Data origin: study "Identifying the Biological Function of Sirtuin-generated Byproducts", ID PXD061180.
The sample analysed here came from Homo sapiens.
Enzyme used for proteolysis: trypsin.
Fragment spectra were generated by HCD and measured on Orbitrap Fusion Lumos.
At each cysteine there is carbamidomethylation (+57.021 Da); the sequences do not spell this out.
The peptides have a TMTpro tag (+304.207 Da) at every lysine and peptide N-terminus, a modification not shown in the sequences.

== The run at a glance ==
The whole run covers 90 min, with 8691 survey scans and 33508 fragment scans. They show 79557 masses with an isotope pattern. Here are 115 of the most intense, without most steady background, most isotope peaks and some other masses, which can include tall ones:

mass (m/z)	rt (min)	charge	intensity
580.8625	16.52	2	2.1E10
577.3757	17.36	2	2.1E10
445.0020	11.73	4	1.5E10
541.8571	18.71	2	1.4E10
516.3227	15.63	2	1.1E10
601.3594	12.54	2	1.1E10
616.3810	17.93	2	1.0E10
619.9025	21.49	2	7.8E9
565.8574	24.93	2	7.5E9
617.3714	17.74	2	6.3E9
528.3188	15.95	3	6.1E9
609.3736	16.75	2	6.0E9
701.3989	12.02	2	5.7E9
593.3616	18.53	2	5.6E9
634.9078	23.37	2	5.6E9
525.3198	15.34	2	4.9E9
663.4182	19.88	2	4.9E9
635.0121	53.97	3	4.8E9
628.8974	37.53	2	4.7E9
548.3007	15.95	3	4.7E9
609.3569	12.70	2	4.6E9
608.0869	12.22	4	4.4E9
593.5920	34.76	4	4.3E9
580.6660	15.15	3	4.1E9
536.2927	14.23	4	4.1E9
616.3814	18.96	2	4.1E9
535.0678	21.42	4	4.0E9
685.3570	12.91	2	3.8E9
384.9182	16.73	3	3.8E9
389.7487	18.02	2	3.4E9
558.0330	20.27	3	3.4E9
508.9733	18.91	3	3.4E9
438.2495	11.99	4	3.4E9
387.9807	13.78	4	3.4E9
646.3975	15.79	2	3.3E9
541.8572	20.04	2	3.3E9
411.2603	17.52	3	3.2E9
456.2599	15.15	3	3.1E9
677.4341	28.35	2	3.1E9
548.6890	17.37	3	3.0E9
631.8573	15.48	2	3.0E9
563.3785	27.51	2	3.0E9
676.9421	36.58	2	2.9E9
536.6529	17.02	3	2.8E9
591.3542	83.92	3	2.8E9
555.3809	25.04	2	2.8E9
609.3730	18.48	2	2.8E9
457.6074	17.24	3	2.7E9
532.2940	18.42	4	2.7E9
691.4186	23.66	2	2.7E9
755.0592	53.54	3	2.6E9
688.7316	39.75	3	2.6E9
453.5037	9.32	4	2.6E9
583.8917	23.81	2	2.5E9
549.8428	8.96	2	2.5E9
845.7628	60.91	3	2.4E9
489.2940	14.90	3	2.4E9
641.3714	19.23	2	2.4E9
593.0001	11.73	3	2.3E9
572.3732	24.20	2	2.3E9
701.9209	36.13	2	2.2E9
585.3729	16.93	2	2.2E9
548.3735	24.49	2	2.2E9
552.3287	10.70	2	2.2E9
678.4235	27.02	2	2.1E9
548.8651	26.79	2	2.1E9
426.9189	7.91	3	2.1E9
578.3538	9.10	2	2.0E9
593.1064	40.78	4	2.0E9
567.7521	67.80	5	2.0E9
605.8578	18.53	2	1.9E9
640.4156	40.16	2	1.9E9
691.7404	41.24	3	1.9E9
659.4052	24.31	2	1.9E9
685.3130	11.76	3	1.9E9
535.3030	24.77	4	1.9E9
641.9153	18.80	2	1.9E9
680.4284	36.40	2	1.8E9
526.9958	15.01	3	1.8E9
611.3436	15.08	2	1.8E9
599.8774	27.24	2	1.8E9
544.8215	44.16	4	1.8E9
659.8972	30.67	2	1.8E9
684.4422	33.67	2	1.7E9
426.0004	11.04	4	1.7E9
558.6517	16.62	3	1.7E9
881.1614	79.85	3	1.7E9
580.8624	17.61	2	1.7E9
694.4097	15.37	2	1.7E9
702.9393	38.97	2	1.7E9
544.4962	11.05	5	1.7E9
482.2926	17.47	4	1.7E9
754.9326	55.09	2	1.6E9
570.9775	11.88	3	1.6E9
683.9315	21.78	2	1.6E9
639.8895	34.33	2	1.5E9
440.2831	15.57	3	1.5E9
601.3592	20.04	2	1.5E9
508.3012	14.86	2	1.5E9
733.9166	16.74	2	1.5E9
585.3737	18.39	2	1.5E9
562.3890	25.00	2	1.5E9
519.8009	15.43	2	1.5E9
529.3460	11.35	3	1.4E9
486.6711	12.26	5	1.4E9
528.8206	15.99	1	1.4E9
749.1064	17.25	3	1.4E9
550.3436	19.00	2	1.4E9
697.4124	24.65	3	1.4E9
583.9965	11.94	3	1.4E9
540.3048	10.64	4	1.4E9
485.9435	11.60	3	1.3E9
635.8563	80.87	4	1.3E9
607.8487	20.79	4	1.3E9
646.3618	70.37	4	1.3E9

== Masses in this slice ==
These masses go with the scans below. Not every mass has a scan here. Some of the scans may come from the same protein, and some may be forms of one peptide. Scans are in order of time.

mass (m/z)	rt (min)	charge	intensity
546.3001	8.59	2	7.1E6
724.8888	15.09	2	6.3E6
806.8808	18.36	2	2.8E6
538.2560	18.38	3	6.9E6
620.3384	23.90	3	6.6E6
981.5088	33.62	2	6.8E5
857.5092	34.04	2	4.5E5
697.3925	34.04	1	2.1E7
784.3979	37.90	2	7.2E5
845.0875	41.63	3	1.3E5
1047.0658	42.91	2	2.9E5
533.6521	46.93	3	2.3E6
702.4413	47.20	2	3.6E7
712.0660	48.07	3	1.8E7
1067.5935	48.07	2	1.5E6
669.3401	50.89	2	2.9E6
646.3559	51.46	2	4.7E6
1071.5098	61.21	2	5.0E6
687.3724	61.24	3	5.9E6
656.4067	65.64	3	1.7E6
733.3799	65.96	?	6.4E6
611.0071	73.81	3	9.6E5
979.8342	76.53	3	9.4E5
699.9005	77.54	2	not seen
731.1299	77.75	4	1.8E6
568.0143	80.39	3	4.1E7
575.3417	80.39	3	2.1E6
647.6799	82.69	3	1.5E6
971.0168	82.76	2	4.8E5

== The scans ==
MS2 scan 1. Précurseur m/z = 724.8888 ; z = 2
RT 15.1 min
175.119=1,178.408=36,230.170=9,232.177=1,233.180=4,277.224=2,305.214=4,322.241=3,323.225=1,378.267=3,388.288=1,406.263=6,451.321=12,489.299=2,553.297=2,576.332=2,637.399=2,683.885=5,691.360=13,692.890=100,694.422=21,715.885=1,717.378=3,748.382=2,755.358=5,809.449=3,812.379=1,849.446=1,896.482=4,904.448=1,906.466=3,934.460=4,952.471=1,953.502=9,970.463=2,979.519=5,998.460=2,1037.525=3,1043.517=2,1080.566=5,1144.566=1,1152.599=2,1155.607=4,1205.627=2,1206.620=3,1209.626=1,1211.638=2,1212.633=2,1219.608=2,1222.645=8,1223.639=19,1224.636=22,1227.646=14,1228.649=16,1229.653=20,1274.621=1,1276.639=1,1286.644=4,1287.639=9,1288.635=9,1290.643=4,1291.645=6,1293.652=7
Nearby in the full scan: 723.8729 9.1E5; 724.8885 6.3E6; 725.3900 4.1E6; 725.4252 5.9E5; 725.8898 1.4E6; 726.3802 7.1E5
Interpreted peaks: 451.321 [y1], 637.399 [y2], 694.422 [y3], 809.449 [y4], 896.482 [y5], 1043.517 [y6], 406.263 [b1], 553.297 [b2], 755.358 [b4], 812.379 [b5], 998.460 [b6], 979.519 [y6-CH4SO], 489.299 [b2-CH4SO], 576.332 [b3-CH4SO], 691.360 [b4-CH4SO], 748.382 [b5-CH4SO], 934.460 [b6-CH4SO], 378.267 [a1], 970.463 [a6], 692.890 [prec-CH4SO²⁺], 715.885 [prec-H2O²⁺], 305.214 [intact tag]
Leading candidate: TM[+15.9949]SDGWK
Probability: 90%

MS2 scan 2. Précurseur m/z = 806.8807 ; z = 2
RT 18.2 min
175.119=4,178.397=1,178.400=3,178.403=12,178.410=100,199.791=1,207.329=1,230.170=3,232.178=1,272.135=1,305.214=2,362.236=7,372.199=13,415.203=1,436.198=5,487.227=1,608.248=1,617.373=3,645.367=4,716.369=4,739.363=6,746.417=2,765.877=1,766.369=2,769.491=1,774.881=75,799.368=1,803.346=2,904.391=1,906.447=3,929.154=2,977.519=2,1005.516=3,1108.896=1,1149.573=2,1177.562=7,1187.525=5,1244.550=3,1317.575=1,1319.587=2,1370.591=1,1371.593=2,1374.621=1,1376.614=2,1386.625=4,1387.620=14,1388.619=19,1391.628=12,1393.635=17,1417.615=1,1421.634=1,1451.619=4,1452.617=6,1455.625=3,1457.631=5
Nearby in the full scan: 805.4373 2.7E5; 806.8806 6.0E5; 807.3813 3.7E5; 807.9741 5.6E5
Interpreted peaks: 175.119 [y1], 436.198 [y3], 608.248 [y5], 362.236 [b1], 645.367 [b3], 746.417 [b4], 906.447 [b5], 1005.516 [b6], 1177.562 [b8], 272.135 [y2-NH3], 372.199 [y3-CH4SO], 487.227 [y4-CH4SO], 803.346 [y7-CH4SO], 904.391 [y8-CH4SO], 1187.525 [y10-CH4SO], 617.373 [a3], 977.519 [a6], 1149.573 [a8], 774.881 [prec-CH4SO²⁺], 305.214 [intact tag]
Leading candidate: GPWTCVGDM[+15.9949]NR
Probability: 90%

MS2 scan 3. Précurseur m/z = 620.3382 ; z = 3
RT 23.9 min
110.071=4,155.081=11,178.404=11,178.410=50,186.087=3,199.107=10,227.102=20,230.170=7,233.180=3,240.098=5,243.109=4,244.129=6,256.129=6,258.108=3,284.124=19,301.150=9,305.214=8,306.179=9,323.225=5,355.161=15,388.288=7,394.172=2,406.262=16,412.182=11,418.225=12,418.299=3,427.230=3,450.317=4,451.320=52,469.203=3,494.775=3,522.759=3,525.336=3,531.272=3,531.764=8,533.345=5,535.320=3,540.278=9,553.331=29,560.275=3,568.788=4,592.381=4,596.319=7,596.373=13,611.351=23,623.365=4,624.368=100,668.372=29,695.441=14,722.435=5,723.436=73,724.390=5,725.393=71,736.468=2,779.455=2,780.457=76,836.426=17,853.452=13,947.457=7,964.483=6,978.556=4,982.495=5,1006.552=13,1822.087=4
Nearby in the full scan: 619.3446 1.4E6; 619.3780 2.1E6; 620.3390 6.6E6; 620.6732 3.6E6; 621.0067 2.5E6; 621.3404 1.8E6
Interpreted peaks: 451.320 [y1], 611.351 [y2], 306.179 [y2²⁺], 668.372 [y3], 725.393 [y4], 853.452 [y5], 427.230 [y5²⁺], 982.495 [y6], 540.278 [y7²⁺], 568.788 [y8²⁺], 406.262 [b1], 553.331 [b2], 624.368 [b3], 723.436 [b4], 780.457 [b5], 1006.552 [b7], 836.426 [y5-NH3], 964.483 [y6-H2O], 531.272 [y7-H2O²⁺], 531.764 [y7-NH3²⁺], 560.275 [y8-NH3²⁺], 535.320 [b2-H2O], 525.336 [a2], 596.373 [a3], 695.441 [a4], 978.556 [a7], 155.081 [internal GP], 186.087 [internal QG], 199.107 [internal PE-CO], 227.102 [internal PE], 240.098 [internal EQ-H2O], 243.109 [internal QGG], 258.108 [internal EQ], 284.124 [internal GPE], 355.161 [internal PEQ], 412.182 [internal GPEQ], 469.203 [internal PEQGG], 305.214 [intact tag]
Leading candidate: TFAVGPEQGGCK
Probability: 99%

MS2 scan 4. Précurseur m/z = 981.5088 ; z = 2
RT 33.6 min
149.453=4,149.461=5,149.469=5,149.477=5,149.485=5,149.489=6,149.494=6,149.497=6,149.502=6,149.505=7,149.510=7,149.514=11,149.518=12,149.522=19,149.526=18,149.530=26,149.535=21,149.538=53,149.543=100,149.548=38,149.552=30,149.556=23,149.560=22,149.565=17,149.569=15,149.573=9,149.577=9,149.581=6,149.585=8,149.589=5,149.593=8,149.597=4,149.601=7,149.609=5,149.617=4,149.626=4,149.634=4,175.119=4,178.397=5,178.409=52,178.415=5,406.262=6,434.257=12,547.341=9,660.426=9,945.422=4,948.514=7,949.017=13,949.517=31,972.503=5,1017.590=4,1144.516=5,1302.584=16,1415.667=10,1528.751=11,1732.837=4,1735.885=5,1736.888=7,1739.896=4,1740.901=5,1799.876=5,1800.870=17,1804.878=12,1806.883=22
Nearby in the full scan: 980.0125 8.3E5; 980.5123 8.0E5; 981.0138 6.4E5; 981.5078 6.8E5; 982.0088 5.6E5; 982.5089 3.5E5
Interpreted peaks: 175.119 [y1], 945.422 [y9], 1144.516 [y11], 1302.584 [y13], 1415.667 [y14], 1528.751 [y15], 434.257 [b1], 547.341 [b2], 660.426 [b3], 1017.590 [b7], 406.262 [a1], 972.503 [prec-H2O²⁺]
Leading candidate: EILGTAQSVGCNVD[-18.0106]GR
Probability: 25%
Not ruled out: EILGTAQS[-18.0106]VGCNVDGR (confidence 15%)
These differ only in where the modification sits.

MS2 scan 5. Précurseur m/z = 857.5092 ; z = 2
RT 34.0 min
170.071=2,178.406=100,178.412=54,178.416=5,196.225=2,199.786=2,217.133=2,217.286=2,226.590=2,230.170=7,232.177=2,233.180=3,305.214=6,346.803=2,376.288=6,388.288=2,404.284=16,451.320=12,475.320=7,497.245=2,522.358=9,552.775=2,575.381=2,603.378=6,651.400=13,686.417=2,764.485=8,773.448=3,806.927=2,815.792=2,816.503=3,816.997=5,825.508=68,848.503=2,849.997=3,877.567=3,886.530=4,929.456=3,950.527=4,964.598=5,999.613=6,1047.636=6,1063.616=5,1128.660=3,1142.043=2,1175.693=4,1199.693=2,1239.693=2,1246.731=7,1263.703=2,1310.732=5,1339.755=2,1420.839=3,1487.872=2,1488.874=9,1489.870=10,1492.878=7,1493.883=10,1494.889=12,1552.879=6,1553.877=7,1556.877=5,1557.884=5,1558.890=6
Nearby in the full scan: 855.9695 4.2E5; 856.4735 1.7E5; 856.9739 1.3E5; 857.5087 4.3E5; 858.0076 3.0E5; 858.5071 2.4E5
Interpreted peaks: 451.320 [y1], 522.358 [y2], 651.400 [y3], 764.485 [y4], 877.567 [y5], 964.598 [y6], 1239.693 [y8], 1310.732 [y9], 404.284 [b1], 475.320 [b2], 603.378 [b3], 950.527 [b6], 1063.616 [b7], 1263.703 [b9], 1047.636 [y7-CH4SO], 1175.693 [y8-CH4SO], 1246.731 [y9-CH4SO], 686.417 [b4-CH4SO], 773.448 [b5-CH4SO], 886.530 [b6-CH4SO], 999.613 [b7-CH4SO], 1128.660 [b8-CH4SO], 1199.693 [b9-CH4SO], 376.288 [a1], 575.381 [a3], 825.508 [prec-CH4SO²⁺], 848.503 [prec-H2O²⁺], 305.214 [intact tag]
Leading candidate: VAQM[+15.9949]SLIEAK
Probability: 99%

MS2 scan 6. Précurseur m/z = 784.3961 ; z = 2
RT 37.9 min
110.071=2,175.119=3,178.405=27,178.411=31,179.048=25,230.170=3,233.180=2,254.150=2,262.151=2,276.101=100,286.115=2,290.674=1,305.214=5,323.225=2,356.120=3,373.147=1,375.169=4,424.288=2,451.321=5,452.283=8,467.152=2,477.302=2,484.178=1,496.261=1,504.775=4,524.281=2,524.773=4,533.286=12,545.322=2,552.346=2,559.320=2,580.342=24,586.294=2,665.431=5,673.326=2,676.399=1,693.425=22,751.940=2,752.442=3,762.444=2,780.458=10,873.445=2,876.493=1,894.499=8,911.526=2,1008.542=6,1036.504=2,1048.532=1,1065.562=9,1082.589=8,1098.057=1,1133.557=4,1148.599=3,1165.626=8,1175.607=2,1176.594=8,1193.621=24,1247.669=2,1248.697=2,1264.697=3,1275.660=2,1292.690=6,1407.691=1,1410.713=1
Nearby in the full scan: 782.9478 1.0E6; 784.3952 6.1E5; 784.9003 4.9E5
Interpreted peaks: 179.048 [y1], 276.101 [y2], 375.169 [y3], 452.283 [b1], 580.342 [b2], 693.425 [b3], 780.458 [b4], 894.499 [b5], 1008.542 [b6], 1065.562 [b7], 1193.621 [b8], 1292.690 [b9], 676.399 [b3-NH3], 762.444 [b4-H2O], 876.493 [b5-H2O], 1048.532 [b7-NH3], 1175.607 [b8-H2O], 1176.594 [b8-NH3], 1275.660 [b9-NH3], 424.288 [a1], 552.346 [a2], 665.431 [a3], 1165.626 [a8], 1264.697 [a9], 286.115 [internal NNG], 373.147 [internal SNNG], 305.214 [intact tag]
Leading candidate: FQISNNGQVPC
Probability: 99%

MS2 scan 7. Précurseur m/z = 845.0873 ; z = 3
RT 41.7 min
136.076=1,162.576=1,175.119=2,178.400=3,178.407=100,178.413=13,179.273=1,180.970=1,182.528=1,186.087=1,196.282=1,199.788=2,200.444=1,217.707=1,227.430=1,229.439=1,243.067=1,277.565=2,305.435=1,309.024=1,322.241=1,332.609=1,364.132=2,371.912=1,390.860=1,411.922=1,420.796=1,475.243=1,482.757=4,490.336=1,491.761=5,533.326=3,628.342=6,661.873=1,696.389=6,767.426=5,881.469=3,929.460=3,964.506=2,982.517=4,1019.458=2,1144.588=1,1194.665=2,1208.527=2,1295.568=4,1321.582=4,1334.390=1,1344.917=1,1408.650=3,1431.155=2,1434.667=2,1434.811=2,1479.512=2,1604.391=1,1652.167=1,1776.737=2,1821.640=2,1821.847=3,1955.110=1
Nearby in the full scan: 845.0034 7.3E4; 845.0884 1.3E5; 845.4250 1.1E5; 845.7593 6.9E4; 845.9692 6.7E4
Interpreted peaks: no ion series assigned
Leading candidate: not identified

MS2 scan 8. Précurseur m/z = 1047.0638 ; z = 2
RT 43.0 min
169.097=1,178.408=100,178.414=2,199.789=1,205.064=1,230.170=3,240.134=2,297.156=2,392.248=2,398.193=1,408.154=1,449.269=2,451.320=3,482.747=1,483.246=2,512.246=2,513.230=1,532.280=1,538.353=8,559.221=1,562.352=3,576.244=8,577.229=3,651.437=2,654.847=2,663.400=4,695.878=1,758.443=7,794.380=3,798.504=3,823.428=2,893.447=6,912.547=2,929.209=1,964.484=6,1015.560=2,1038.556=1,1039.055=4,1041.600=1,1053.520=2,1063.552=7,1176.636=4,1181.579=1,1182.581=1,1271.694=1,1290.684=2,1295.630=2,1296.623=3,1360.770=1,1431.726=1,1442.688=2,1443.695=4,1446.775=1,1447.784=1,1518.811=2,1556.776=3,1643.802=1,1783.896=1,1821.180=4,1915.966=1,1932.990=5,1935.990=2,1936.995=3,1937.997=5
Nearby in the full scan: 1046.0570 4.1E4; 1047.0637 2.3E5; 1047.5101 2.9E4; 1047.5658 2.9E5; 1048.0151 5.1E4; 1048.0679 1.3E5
Interpreted peaks: 451.320 [y1], 538.353 [y2], 651.437 [y3], 798.504 [y4], 912.547 [y5], 392.248 [b1], 449.269 [b2], 562.352 [b3], 663.400 [b4], 823.428 [b5], 1053.520 [b7], 1181.579 [b8], 1295.630 [b9], 1442.688 [b10], 1038.556 [prec-NH3²⁺], 1182.581 [b8+i], 1296.623 [b9+i]
Leading candidate: SGLTCTEQNFISK
Probability: 90%

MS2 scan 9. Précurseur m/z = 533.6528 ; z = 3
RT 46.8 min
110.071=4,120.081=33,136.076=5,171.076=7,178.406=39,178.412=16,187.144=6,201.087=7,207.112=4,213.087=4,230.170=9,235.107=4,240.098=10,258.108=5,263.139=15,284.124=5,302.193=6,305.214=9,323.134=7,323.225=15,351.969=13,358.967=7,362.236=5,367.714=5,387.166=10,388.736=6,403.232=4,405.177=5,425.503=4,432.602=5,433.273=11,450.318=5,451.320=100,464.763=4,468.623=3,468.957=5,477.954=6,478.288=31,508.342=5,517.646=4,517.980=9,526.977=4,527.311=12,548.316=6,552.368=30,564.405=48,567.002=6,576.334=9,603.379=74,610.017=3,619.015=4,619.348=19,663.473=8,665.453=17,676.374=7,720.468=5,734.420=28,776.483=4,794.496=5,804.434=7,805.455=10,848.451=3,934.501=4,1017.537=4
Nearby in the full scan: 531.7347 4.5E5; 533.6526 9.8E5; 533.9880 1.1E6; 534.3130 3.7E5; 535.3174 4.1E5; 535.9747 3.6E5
Interpreted peaks: 451.320 [y1], 564.405 [y2], 665.453 [y3], 794.496 [y4], 362.236 [b1], 433.273 [b2], 603.379 [b4], 734.420 [b5], 805.455 [b6], 934.501 [b7], 776.483 [y4-H2O], 1017.537 [b8-H2O], 201.087 [internal AE], 305.214 [intact tag]
Leading candidate: GAVAMAETLK
Probability: 99%

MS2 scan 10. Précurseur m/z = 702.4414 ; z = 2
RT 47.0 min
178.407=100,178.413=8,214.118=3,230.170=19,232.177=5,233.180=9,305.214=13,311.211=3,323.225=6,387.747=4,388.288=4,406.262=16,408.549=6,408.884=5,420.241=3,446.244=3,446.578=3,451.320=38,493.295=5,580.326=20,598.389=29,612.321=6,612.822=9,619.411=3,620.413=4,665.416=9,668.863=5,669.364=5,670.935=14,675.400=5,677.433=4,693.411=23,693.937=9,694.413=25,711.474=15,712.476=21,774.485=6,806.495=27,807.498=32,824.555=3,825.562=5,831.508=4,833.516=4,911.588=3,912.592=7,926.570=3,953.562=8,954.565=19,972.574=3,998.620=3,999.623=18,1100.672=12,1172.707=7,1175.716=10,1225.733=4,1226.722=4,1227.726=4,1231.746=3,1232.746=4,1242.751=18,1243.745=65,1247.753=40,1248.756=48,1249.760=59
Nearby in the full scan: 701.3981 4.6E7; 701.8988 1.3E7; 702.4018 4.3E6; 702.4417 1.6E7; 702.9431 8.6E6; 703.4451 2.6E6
Interpreted peaks: 451.320 [y1], 598.389 [y2], 711.474 [y3], 824.555 [y4], 911.588 [y5], 998.620 [y6], 406.262 [b1], 493.295 [b2], 580.326 [b3], 693.411 [b4], 806.495 [b5], 953.562 [b6], 675.400 [b4-H2O], 665.416 [a4], 305.214 [intact tag]
Leading candidate: TSSIIFK
Probability: 99%

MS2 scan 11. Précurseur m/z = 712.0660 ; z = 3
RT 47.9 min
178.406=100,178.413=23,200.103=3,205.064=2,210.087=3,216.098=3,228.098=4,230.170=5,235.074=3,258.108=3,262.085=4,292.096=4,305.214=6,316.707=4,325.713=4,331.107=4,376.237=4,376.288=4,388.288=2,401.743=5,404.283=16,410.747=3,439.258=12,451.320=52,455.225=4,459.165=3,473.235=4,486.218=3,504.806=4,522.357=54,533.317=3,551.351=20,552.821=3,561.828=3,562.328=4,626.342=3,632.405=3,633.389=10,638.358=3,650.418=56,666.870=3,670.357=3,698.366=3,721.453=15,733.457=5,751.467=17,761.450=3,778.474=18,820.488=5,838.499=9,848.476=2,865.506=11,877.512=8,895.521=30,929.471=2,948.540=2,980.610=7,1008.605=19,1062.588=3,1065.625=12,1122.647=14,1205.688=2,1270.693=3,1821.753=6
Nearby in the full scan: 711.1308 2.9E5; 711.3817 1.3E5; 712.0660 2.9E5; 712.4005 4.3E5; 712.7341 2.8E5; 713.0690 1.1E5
Interpreted peaks: 451.320 [y1], 522.357 [y2], 325.713 [y3²⁺], 721.453 [y4], 778.474 [y5], 865.506 [y6], 404.283 [b1], 551.351 [b2], 650.418 [b3], 751.467 [b4], 838.499 [b5], 895.521 [b6], 1008.605 [b7], 1065.625 [b8], 1122.647 [b9], 633.389 [y3-NH3], 761.450 [y5-NH3], 848.476 [y6-NH3], 948.540 [y7-CH4SO], 1062.588 [y9-CH4SO], 632.405 [b3-H2O], 733.457 [b4-H2O], 820.488 [b5-H2O], 877.512 [b6-H2O], 1205.688 [b10-CH4SO], 376.288 [a1], 980.610 [a7], 200.103 [internal AQ], 205.064 [internal GM[+15.9949]], 216.098 [internal SGA], 235.074 [internal M[+15.9949]S], 262.085 [internal GGM[+15.9949]], 292.096 [internal GM[+15.9949]S], 305.214 [intact tag]
Leading candidate: VFVTSGLGGM[+15.9949]SGAQAK
Probability: 99%

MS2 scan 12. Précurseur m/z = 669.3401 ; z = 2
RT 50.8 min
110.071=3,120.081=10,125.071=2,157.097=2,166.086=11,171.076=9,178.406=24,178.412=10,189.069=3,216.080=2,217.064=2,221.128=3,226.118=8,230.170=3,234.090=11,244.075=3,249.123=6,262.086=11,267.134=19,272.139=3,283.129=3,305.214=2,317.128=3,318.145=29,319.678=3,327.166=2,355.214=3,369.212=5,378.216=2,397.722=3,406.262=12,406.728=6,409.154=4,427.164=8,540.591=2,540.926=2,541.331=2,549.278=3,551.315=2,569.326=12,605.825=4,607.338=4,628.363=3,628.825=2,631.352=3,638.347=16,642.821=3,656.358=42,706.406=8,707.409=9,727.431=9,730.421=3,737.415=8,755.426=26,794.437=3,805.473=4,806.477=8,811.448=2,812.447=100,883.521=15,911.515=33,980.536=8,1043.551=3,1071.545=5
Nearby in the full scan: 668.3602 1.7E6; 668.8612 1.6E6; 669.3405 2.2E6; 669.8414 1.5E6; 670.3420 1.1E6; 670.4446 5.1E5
Interpreted peaks: 166.086 [y1], 267.134 [y2], 427.164 [y3], 406.262 [b1], 569.326 [b2], 656.358 [b3], 755.426 [b4], 812.447 [b5], 911.515 [b6], 1071.545 [b7], 249.123 [y2-H2O], 409.154 [y3-H2O], 551.315 [b2-H2O], 638.347 [b3-H2O], 737.415 [b4-H2O], 794.437 [b5-H2O], 541.331 [a2], 628.363 [a3], 727.431 [a4], 883.521 [a6], 1043.551 [a7], 157.097 [internal VG], 234.090 [internal CT-CO], 244.075 [internal CT-H2O], 262.086 [internal CT], 317.128 [internal GVC], 120.081 [imm F], 305.214 [intact tag]
Leading candidate: TYSVGVCTF
Probability: 99%

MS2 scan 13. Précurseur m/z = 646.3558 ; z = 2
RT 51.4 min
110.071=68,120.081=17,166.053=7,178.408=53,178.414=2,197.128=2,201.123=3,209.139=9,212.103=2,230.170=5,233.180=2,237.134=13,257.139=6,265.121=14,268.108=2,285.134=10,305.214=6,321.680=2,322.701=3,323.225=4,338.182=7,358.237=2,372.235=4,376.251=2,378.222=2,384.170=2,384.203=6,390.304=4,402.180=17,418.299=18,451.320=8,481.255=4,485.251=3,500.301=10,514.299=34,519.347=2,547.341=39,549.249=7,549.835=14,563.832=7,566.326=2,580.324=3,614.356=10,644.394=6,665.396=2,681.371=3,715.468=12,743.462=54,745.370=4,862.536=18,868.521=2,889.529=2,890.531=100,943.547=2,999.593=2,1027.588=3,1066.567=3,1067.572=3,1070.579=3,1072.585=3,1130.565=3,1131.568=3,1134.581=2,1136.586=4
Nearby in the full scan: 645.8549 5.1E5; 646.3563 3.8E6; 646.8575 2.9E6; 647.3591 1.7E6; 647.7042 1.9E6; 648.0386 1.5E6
Interpreted peaks: 166.053 [y1], 265.121 [y2], 402.180 [y3], 549.249 [y4], 745.370 [y6], 418.299 [b1], 547.341 [b2], 644.394 [b3], 743.462 [b4], 890.531 [b5], 1027.588 [b6], 514.299 [b6²⁺], 563.832 [b7²⁺], 201.123 [y2-CH4SO], 338.182 [y3-CH4SO], 384.170 [y3-H2O], 485.251 [y4-CH4SO], 681.371 [y6-CH4SO], 390.304 [a1], 519.347 [a2], 715.468 [a4], 862.536 [a5], 999.593 [a6], 614.356 [prec-CH4SO²⁺], 197.128 [internal PV], 209.139 [internal HV-CO], 237.134 [internal HV], 257.139 [internal FH-CO], 285.134 [internal FH], 384.203 [internal VFH], 481.255 [internal PVFH], 580.324 [internal PVFHV], 110.071 [imm H], 120.081 [imm F], 305.214 [intact tag]
Leading candidate: IEPVFHVM[+15.9949]
Probability: 99%

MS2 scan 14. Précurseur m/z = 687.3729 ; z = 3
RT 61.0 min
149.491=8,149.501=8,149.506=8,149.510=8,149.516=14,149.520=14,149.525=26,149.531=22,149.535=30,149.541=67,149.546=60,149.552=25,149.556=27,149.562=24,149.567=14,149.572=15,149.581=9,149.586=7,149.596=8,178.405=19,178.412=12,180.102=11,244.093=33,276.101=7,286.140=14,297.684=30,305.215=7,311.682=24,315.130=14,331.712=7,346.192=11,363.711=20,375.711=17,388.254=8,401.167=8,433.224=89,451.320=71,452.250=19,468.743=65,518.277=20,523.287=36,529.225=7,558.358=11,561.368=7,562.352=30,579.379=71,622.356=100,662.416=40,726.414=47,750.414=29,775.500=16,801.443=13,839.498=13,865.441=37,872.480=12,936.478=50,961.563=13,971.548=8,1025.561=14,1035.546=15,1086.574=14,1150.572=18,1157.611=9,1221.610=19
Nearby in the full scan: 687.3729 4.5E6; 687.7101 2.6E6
Interpreted peaks: 451.320 [y1], 579.379 [y2], 726.414 [y3], 363.711 [y3²⁺], 839.498 [y4], 1025.561 [y6], 452.250 [b1], 523.287 [b2], 622.356 [b3], 750.414 [b4], 865.441 [b5], 936.478 [b6], 1035.546 [b7], 1150.572 [b8], 1221.610 [b9], 561.368 [y2-H2O], 562.352 [y2-NH3], 662.416 [y3-CH4SO], 331.712 [y3-CH4SO²⁺], 775.500 [y4-CH4SO], 961.563 [y6-CH4SO], 558.358 [b3-CH4SO], 801.443 [b5-CH4SO], 872.480 [b6-CH4SO], 971.548 [b7-CH4SO], 1086.574 [b8-CH4SO], 1157.611 [b9-CH4SO], 286.140 [internal DAV], 315.130 [internal QDA], 401.167 [internal DAVD], 305.215 [intact tag]
Leading candidate: M[+15.9949]AVQDAVDALM[+15.9949]QK
Probability: 99%

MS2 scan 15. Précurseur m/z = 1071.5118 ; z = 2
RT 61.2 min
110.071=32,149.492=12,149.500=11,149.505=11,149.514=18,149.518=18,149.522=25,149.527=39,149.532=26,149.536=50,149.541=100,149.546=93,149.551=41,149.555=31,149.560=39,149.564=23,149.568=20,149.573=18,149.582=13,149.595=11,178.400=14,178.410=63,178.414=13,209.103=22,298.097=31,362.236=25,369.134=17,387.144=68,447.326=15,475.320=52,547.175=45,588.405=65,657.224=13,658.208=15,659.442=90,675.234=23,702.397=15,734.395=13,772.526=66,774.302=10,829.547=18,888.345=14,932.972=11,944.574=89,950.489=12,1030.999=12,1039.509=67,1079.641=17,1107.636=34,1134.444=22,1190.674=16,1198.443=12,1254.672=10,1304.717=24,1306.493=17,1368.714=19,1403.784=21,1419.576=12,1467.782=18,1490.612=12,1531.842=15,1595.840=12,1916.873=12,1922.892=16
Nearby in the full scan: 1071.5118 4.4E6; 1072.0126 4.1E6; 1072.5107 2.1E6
Interpreted peaks: 387.144 [y3], 547.175 [y4], 675.234 [y5], 774.302 [y6], 888.345 [y7], 1198.443 [y9], 362.236 [b1], 475.320 [b2], 588.405 [b3], 659.442 [b4], 772.526 [b5], 829.547 [b6], 944.574 [b7], 1107.636 [b8], 1254.672 [b9], 1368.714 [b10], 1467.782 [b11], 1595.840 [b12], 369.134 [y3-H2O], 658.208 [y5-NH3], 1134.444 [y9-CH4SO], 1306.493 [y11-CH4SO], 1419.576 [y12-CH4SO], 1490.612 [y13-CH4SO], 1190.674 [b9-CH4SO], 1304.717 [b10-CH4SO], 1403.784 [b11-CH4SO], 1531.842 [b12-CH4SO], 447.326 [a2], 1079.641 [a8], 1039.509 [prec-CH4SO²⁺], 209.103 [internal HA], 298.097 [internal CH], 110.071 [imm H]
Leading candidate: GLLALGDYM[+15.9949]NVQCHAC
Probability: 99%

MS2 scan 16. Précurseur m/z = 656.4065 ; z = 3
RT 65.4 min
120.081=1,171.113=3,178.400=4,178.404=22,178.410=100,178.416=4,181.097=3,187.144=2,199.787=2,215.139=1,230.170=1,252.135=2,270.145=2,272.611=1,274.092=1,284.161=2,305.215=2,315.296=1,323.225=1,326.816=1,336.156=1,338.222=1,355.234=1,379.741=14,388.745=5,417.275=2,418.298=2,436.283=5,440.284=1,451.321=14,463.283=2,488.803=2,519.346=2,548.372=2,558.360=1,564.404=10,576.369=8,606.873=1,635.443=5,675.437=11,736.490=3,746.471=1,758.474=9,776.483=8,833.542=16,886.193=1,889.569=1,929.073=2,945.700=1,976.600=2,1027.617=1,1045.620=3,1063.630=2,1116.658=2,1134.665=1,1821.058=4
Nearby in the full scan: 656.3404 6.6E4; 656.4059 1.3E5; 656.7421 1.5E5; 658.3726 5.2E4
Interpreted peaks: 451.321 [y1], 564.404 [y2], 635.443 [y3], 736.490 [y4], 833.542 [y5], 417.275 [y5²⁺], 463.283 [b2], 576.369 [b3], 675.437 [b4], 776.483 [b5], 889.569 [b6], 976.600 [b7], 1063.630 [b8], 1134.665 [b9], 558.360 [b3-H2O], 758.474 [b5-H2O], 1045.620 [b8-H2O], 1116.658 [b9-H2O], 548.372 [a3], 252.135 [internal APT-H2O], 270.145 [internal APT], 305.215 [intact tag]
Leading candidate: GTLVTLSSAPTAIK
Probability: 99%

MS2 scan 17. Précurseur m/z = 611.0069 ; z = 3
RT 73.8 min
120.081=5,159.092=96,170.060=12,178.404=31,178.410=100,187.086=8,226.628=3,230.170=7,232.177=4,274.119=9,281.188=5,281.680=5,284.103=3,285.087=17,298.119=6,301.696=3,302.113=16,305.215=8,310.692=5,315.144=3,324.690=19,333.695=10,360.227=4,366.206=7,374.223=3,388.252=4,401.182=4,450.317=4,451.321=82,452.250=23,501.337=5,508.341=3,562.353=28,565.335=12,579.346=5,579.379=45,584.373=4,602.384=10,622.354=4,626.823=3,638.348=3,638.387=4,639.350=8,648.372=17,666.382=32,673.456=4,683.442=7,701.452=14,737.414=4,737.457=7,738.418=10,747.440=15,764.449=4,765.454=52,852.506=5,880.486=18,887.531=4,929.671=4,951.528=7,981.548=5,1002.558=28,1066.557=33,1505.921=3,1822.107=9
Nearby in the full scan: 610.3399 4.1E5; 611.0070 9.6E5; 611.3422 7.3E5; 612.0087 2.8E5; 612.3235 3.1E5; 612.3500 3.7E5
Interpreted peaks: 451.321 [y1], 579.379 [y2], 880.486 [y4], 452.250 [b1], 565.335 [b2], 666.382 [b3], 765.454 [b4], 951.528 [b5], 1066.557 [b6], 562.353 [y2-NH3], 281.680 [y2-NH3²⁺], 501.337 [b2-CH4SO], 602.384 [b3-CH4SO], 648.372 [b3-H2O], 701.452 [b4-CH4SO], 747.440 [b4-H2O], 887.531 [b5-CH4SO], 1002.558 [b6-CH4SO], 638.387 [a3], 737.457 [a4], 274.119 [internal WD-CO], 302.113 [internal WD], 315.144 [internal WQ], 401.182 [internal VWD], 159.092 [imm W], 305.215 [intact tag]
Leading candidate: M[+15.9949]LTVWDWQK
Probability: 99%

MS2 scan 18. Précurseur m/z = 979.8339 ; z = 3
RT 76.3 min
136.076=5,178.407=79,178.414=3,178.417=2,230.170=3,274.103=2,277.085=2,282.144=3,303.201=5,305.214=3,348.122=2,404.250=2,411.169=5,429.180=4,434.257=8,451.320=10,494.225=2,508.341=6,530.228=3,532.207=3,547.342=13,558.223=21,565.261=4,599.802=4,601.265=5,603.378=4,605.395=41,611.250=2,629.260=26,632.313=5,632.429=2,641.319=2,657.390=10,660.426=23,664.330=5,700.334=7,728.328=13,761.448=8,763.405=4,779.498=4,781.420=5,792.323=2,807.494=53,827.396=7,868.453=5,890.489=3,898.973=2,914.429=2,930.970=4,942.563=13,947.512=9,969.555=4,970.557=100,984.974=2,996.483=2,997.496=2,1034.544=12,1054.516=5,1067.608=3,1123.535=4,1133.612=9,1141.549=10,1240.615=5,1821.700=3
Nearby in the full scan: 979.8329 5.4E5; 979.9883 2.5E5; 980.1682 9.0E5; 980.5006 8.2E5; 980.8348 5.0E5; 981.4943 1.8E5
Interpreted peaks: 451.320 [y1], 508.341 [y2], 781.420 [y4], 868.453 [y5], 997.496 [y6], 1054.516 [y7], 1141.549 [y8], 1240.615 [y9], 434.257 [b1], 547.342 [b2], 660.426 [b3], 807.494 [b4], 970.557 [b5], 1067.608 [b6], 603.378 [y3-H2O], 763.405 [y4-H2O], 1123.535 [y8-H2O], 632.429 [a3], 779.498 [a4], 942.563 [a5], 274.103 [internal SGE], 277.085 [internal M[+15.9949]E], 282.144 [internal PPS], 348.122 [internal M[+15.9949]EA], 429.180 [internal PPSM[+15.9949]], 532.207 [internal PSM[+15.9949]EA], 558.223 [internal PPSM[+15.9949]E], 629.260 [internal PPSM[+15.9949]EA], 136.076 [imm Y], 305.214 [intact tag]
Leading candidate: ELLFYPPSM[+15.9949]EAVVSGESCP[+15.9949]GK
Probability: 70%

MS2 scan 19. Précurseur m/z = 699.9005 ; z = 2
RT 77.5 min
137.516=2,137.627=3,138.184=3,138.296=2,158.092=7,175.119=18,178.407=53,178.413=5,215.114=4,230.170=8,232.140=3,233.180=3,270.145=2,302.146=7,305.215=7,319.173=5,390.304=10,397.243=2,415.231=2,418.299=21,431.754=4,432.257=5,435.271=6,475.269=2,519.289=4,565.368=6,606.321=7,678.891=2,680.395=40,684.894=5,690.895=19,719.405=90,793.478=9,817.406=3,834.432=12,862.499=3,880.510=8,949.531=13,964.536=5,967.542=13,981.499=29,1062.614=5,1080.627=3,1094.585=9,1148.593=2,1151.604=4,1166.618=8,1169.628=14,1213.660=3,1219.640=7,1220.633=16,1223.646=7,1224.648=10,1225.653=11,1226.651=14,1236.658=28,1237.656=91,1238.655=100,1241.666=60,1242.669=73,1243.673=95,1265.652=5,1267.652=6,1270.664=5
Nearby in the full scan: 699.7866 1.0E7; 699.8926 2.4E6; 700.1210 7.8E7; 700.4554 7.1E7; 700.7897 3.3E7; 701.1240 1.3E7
Interpreted peaks: 175.119 [y1], 232.140 [y2], 319.173 [y3], 432.257 [y4], 519.289 [y5], 606.321 [y6], 719.405 [y7], 834.432 [y8], 981.499 [y9], 418.299 [b1], 565.368 [b2], 680.395 [b3], 793.478 [b4], 880.510 [b5], 967.542 [b6], 1080.627 [b7], 158.092 [y1-NH3], 215.114 [y2-NH3], 302.146 [y3-NH3], 415.231 [y4-NH3], 817.406 [y8-NH3], 862.499 [b5-H2O], 949.531 [b6-H2O], 1062.614 [b7-H2O], 390.304 [a1], 690.895 [prec-H2O²⁺], 305.215 [intact tag]
Leading candidate: LFDLSSLSGR
Probability: 99%

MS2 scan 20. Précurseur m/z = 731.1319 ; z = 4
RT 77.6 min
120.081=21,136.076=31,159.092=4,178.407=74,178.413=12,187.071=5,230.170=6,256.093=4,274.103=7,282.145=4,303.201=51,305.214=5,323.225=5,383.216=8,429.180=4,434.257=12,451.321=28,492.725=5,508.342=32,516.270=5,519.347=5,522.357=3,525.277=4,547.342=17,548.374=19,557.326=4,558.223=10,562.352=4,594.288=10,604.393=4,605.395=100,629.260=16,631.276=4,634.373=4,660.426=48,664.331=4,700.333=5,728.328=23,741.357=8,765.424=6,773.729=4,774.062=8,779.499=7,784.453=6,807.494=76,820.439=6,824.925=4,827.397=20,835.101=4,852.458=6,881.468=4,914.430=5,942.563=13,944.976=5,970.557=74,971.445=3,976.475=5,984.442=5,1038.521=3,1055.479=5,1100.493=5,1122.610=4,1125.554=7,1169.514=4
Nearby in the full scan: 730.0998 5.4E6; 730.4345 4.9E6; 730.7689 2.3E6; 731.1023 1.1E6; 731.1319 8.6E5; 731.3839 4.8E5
Interpreted peaks: 451.321 [y1], 508.342 [y2], 605.395 [y3], 303.201 [y3²⁺], 765.424 [y4], 383.216 [y4²⁺], 852.458 [y5], 1038.521 [y7], 1125.554 [y8], 976.475 [y16²⁺], 434.257 [b1], 547.342 [b2], 660.426 [b3], 807.494 [b4], 970.557 [b5], 827.397 [y13-NH3²⁺], 519.347 [a2], 779.499 [a4], 942.563 [a5], 187.071 [internal GE], 256.093 [internal SGE-H2O], 274.103 [internal SGE], 282.145 [internal PPS], 429.180 [internal PPSM[+15.9949]], 558.223 [internal PPSM[+15.9949]E], 629.260 [internal PPSM[+15.9949]EA], 631.276 [internal PSM[+15.9949]EAV], 120.081 [imm F], 136.076 [imm Y], 305.214 [intact tag]
Leading candidate: ELLFYPPSM[+15.9949]EAVVSGESCPGK
Probability: 99%

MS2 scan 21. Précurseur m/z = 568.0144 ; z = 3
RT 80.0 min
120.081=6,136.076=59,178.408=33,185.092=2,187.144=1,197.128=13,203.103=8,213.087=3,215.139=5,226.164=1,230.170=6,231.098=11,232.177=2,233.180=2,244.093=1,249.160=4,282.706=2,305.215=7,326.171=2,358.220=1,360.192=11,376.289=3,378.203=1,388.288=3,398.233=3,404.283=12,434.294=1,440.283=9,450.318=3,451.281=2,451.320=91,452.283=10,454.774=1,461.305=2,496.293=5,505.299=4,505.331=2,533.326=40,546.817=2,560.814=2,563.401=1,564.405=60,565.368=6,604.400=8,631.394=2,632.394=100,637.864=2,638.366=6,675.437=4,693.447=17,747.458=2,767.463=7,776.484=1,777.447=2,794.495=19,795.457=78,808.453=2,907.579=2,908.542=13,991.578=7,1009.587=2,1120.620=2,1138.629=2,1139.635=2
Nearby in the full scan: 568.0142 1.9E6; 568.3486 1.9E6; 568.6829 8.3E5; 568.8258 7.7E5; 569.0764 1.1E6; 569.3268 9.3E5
Interpreted peaks: 451.320 [y1], 226.164 [y1²⁺], 564.405 [y2], 282.706 [y2²⁺], 693.447 [y3], 794.495 [y4], 907.579 [y5], 404.283 [b1], 533.326 [b2], 632.394 [b3], 795.457 [b4], 908.542 [b5], 1009.587 [b6], 1138.629 [b7], 434.294 [y1-NH3], 675.437 [y3-H2O], 776.484 [y4-H2O], 777.447 [b4-H2O], 991.578 [b6-H2O], 1120.620 [b7-H2O], 376.289 [a1], 505.331 [a2], 604.400 [a3], 767.463 [a4], 187.144 [internal LT-CO], 197.128 [internal LT-H2O], 203.103 [internal TE-CO], 213.087 [internal TE-H2O], 215.139 [internal LT], 231.098 [internal TE], 360.192 [internal YLT-H2O], 378.203 [internal YLT], 136.076 [imm Y], 305.215 [intact tag], 1139.635 [b7+i]
Leading candidate: VEVYLTELK
Probability: 99%

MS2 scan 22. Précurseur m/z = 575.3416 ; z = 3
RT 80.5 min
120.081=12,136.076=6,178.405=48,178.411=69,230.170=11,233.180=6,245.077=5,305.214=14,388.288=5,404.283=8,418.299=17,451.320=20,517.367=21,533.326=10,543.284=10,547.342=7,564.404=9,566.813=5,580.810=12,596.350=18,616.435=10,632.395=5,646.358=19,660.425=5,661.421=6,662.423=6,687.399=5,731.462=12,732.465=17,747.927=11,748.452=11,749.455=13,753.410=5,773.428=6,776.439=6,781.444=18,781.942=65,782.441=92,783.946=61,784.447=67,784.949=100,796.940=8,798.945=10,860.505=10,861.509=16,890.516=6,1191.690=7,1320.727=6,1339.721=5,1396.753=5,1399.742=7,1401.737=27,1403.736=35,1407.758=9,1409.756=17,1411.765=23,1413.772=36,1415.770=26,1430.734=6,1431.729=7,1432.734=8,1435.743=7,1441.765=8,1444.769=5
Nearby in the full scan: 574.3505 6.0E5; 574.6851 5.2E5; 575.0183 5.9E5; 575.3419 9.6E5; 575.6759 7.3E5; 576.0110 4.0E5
Interpreted peaks: 451.320 [y1], 564.404 [y2], 1191.690 [y7], 596.350 [y7²⁺], 1320.727 [y8], 404.283 [b1], 533.326 [b2], 632.395 [b3], 136.076 [imm Y], 305.214 [intact tag]
Leading candidate: VEVYLTELK plus a sodium ion in place of a proton (+21.982 Da), site not determined
Probability: 35%

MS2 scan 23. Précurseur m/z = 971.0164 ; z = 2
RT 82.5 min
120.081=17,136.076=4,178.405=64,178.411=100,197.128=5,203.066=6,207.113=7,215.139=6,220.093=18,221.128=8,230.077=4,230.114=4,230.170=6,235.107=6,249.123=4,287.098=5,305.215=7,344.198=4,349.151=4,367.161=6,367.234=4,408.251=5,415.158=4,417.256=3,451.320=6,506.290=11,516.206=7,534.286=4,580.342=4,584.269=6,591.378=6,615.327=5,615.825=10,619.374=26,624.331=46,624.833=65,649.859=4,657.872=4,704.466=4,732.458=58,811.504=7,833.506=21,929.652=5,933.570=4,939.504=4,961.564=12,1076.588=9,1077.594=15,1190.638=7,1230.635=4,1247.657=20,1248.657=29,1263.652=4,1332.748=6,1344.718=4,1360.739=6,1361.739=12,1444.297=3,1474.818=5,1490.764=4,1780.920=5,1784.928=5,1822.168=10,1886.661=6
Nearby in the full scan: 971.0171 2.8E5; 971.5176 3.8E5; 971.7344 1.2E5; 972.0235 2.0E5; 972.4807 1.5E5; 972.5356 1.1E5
Interpreted peaks: 220.093 [y2], 367.161 [y3], 506.290 [b2], 619.374 [b3], 732.458 [b4], 833.506 [b5], 961.564 [b6], 1076.588 [b7], 1190.638 [b8], 1247.657 [b9], 1360.739 [b10], 203.066 [y2-NH3], 349.151 [y3-H2O], 1230.635 [b9-NH3], 591.378 [a3], 704.466 [a4], 933.570 [a6], 1332.748 [a10], 287.098 [internal DNG], 415.158 [internal QDNG], 120.081 [imm F], 305.215 [intact tag], 1248.657 [b9+i]
Leading candidate: SNLLTQDNGILTFSN
Probability: 99%

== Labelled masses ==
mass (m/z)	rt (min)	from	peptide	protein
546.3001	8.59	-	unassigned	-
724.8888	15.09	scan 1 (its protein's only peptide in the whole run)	TM[+15.9949]SDGWK	KCTD5 (or a close relative) (rests on one peptide)
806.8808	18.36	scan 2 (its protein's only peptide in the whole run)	GPWTCVGDM[+15.9949]NR	DNASE2 (rests on one peptide)
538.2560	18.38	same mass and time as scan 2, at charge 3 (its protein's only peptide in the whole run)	GPWTCVGDM[+15.9949]NR	DNASE2 (rests on one peptide)
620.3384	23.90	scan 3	TFAVGPEQGGCK	IGF2R
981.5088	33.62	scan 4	EILGTAQSVGCNVD[-18.0106]GR (only a guess)	RPL12, if the peptide is right
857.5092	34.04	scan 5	VAQM[+15.9949]SLIEAK	FERMT2
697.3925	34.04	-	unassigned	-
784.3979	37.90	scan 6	FQISNNGQVPC	OCRL
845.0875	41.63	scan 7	unassigned	-
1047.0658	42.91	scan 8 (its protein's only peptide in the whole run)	SGLTCTEQNFISK	ESD (rests on one peptide)
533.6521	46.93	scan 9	GAVAMAETLK	RANGAP1
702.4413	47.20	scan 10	TSSIIFK	IGF2R
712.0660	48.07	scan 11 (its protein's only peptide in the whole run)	VFVTSGLGGM[+15.9949]SGAQAK	UROC1 (rests on one peptide)
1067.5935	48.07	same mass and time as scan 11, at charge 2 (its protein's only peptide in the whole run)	VFVTSGLGGM[+15.9949]SGAQAK	UROC1 (rests on one peptide)
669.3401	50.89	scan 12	TYSVGVCTF	IGF2R
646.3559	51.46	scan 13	IEPVFHVM[+15.9949]	NOMO1 (or a close relative)
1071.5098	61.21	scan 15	GLLALGDYM[+15.9949]NVQCHAC	EIF4A3
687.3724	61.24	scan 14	M[+15.9949]AVQDAVDALM[+15.9949]QK	RANGAP1
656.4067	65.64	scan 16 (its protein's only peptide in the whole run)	GTLVTLSSAPTAIK	COPB1 (rests on one peptide)
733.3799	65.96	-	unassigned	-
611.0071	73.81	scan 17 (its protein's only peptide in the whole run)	M[+15.9949]LTVWDWQK	EML4 (rests on one peptide)
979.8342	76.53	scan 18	ELLFYPPSM[+15.9949]EAVVSGESCP[+15.9949]GK (uncertain)	NOMO1 (or a close relative), if the peptide is right
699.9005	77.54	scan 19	LFDLSSLSGR	IGF2R
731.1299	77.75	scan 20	ELLFYPPSM[+15.9949]EAVVSGESCPGK	NOMO1 (or a close relative)
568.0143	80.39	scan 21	VEVYLTELK	USP15
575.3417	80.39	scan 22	VEVYLTELK, carrying a sodium ion in place of a proton (+21.982 Da) at an undetermined site (only a guess)	USP15, if the peptide is right
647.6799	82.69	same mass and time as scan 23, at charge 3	SNLLTQDNGILTFSN	NOMO1 (or a close relative)
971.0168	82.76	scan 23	SNLLTQDNGILTFSN	NOMO1 (or a close relative)

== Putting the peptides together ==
- Scans 3, 10, 12 and 19: 4 peptides of Cation-independent mannose-6-phosphate receptor (IGF2R, P11717). These scans cover residues 1526-1535, 1833-1851 and 1950-1956 of its 2491 residues.
- Scans 9 and 14: 2 peptides of Ran GTPase-activating protein 1 (RANGAP1, P46060). These scans cover residues 252-261 and 488-500 of its 587 residues.
- Scans 13, 20 and 23: 3 peptides of BOS complex subunit NOMO1 (NOMO1, Q15155). These scans cover residues 320-327, 771-791 and 904-918 of its 1222 residues. Each could also come from a close relative. Scan 18 may belong here too.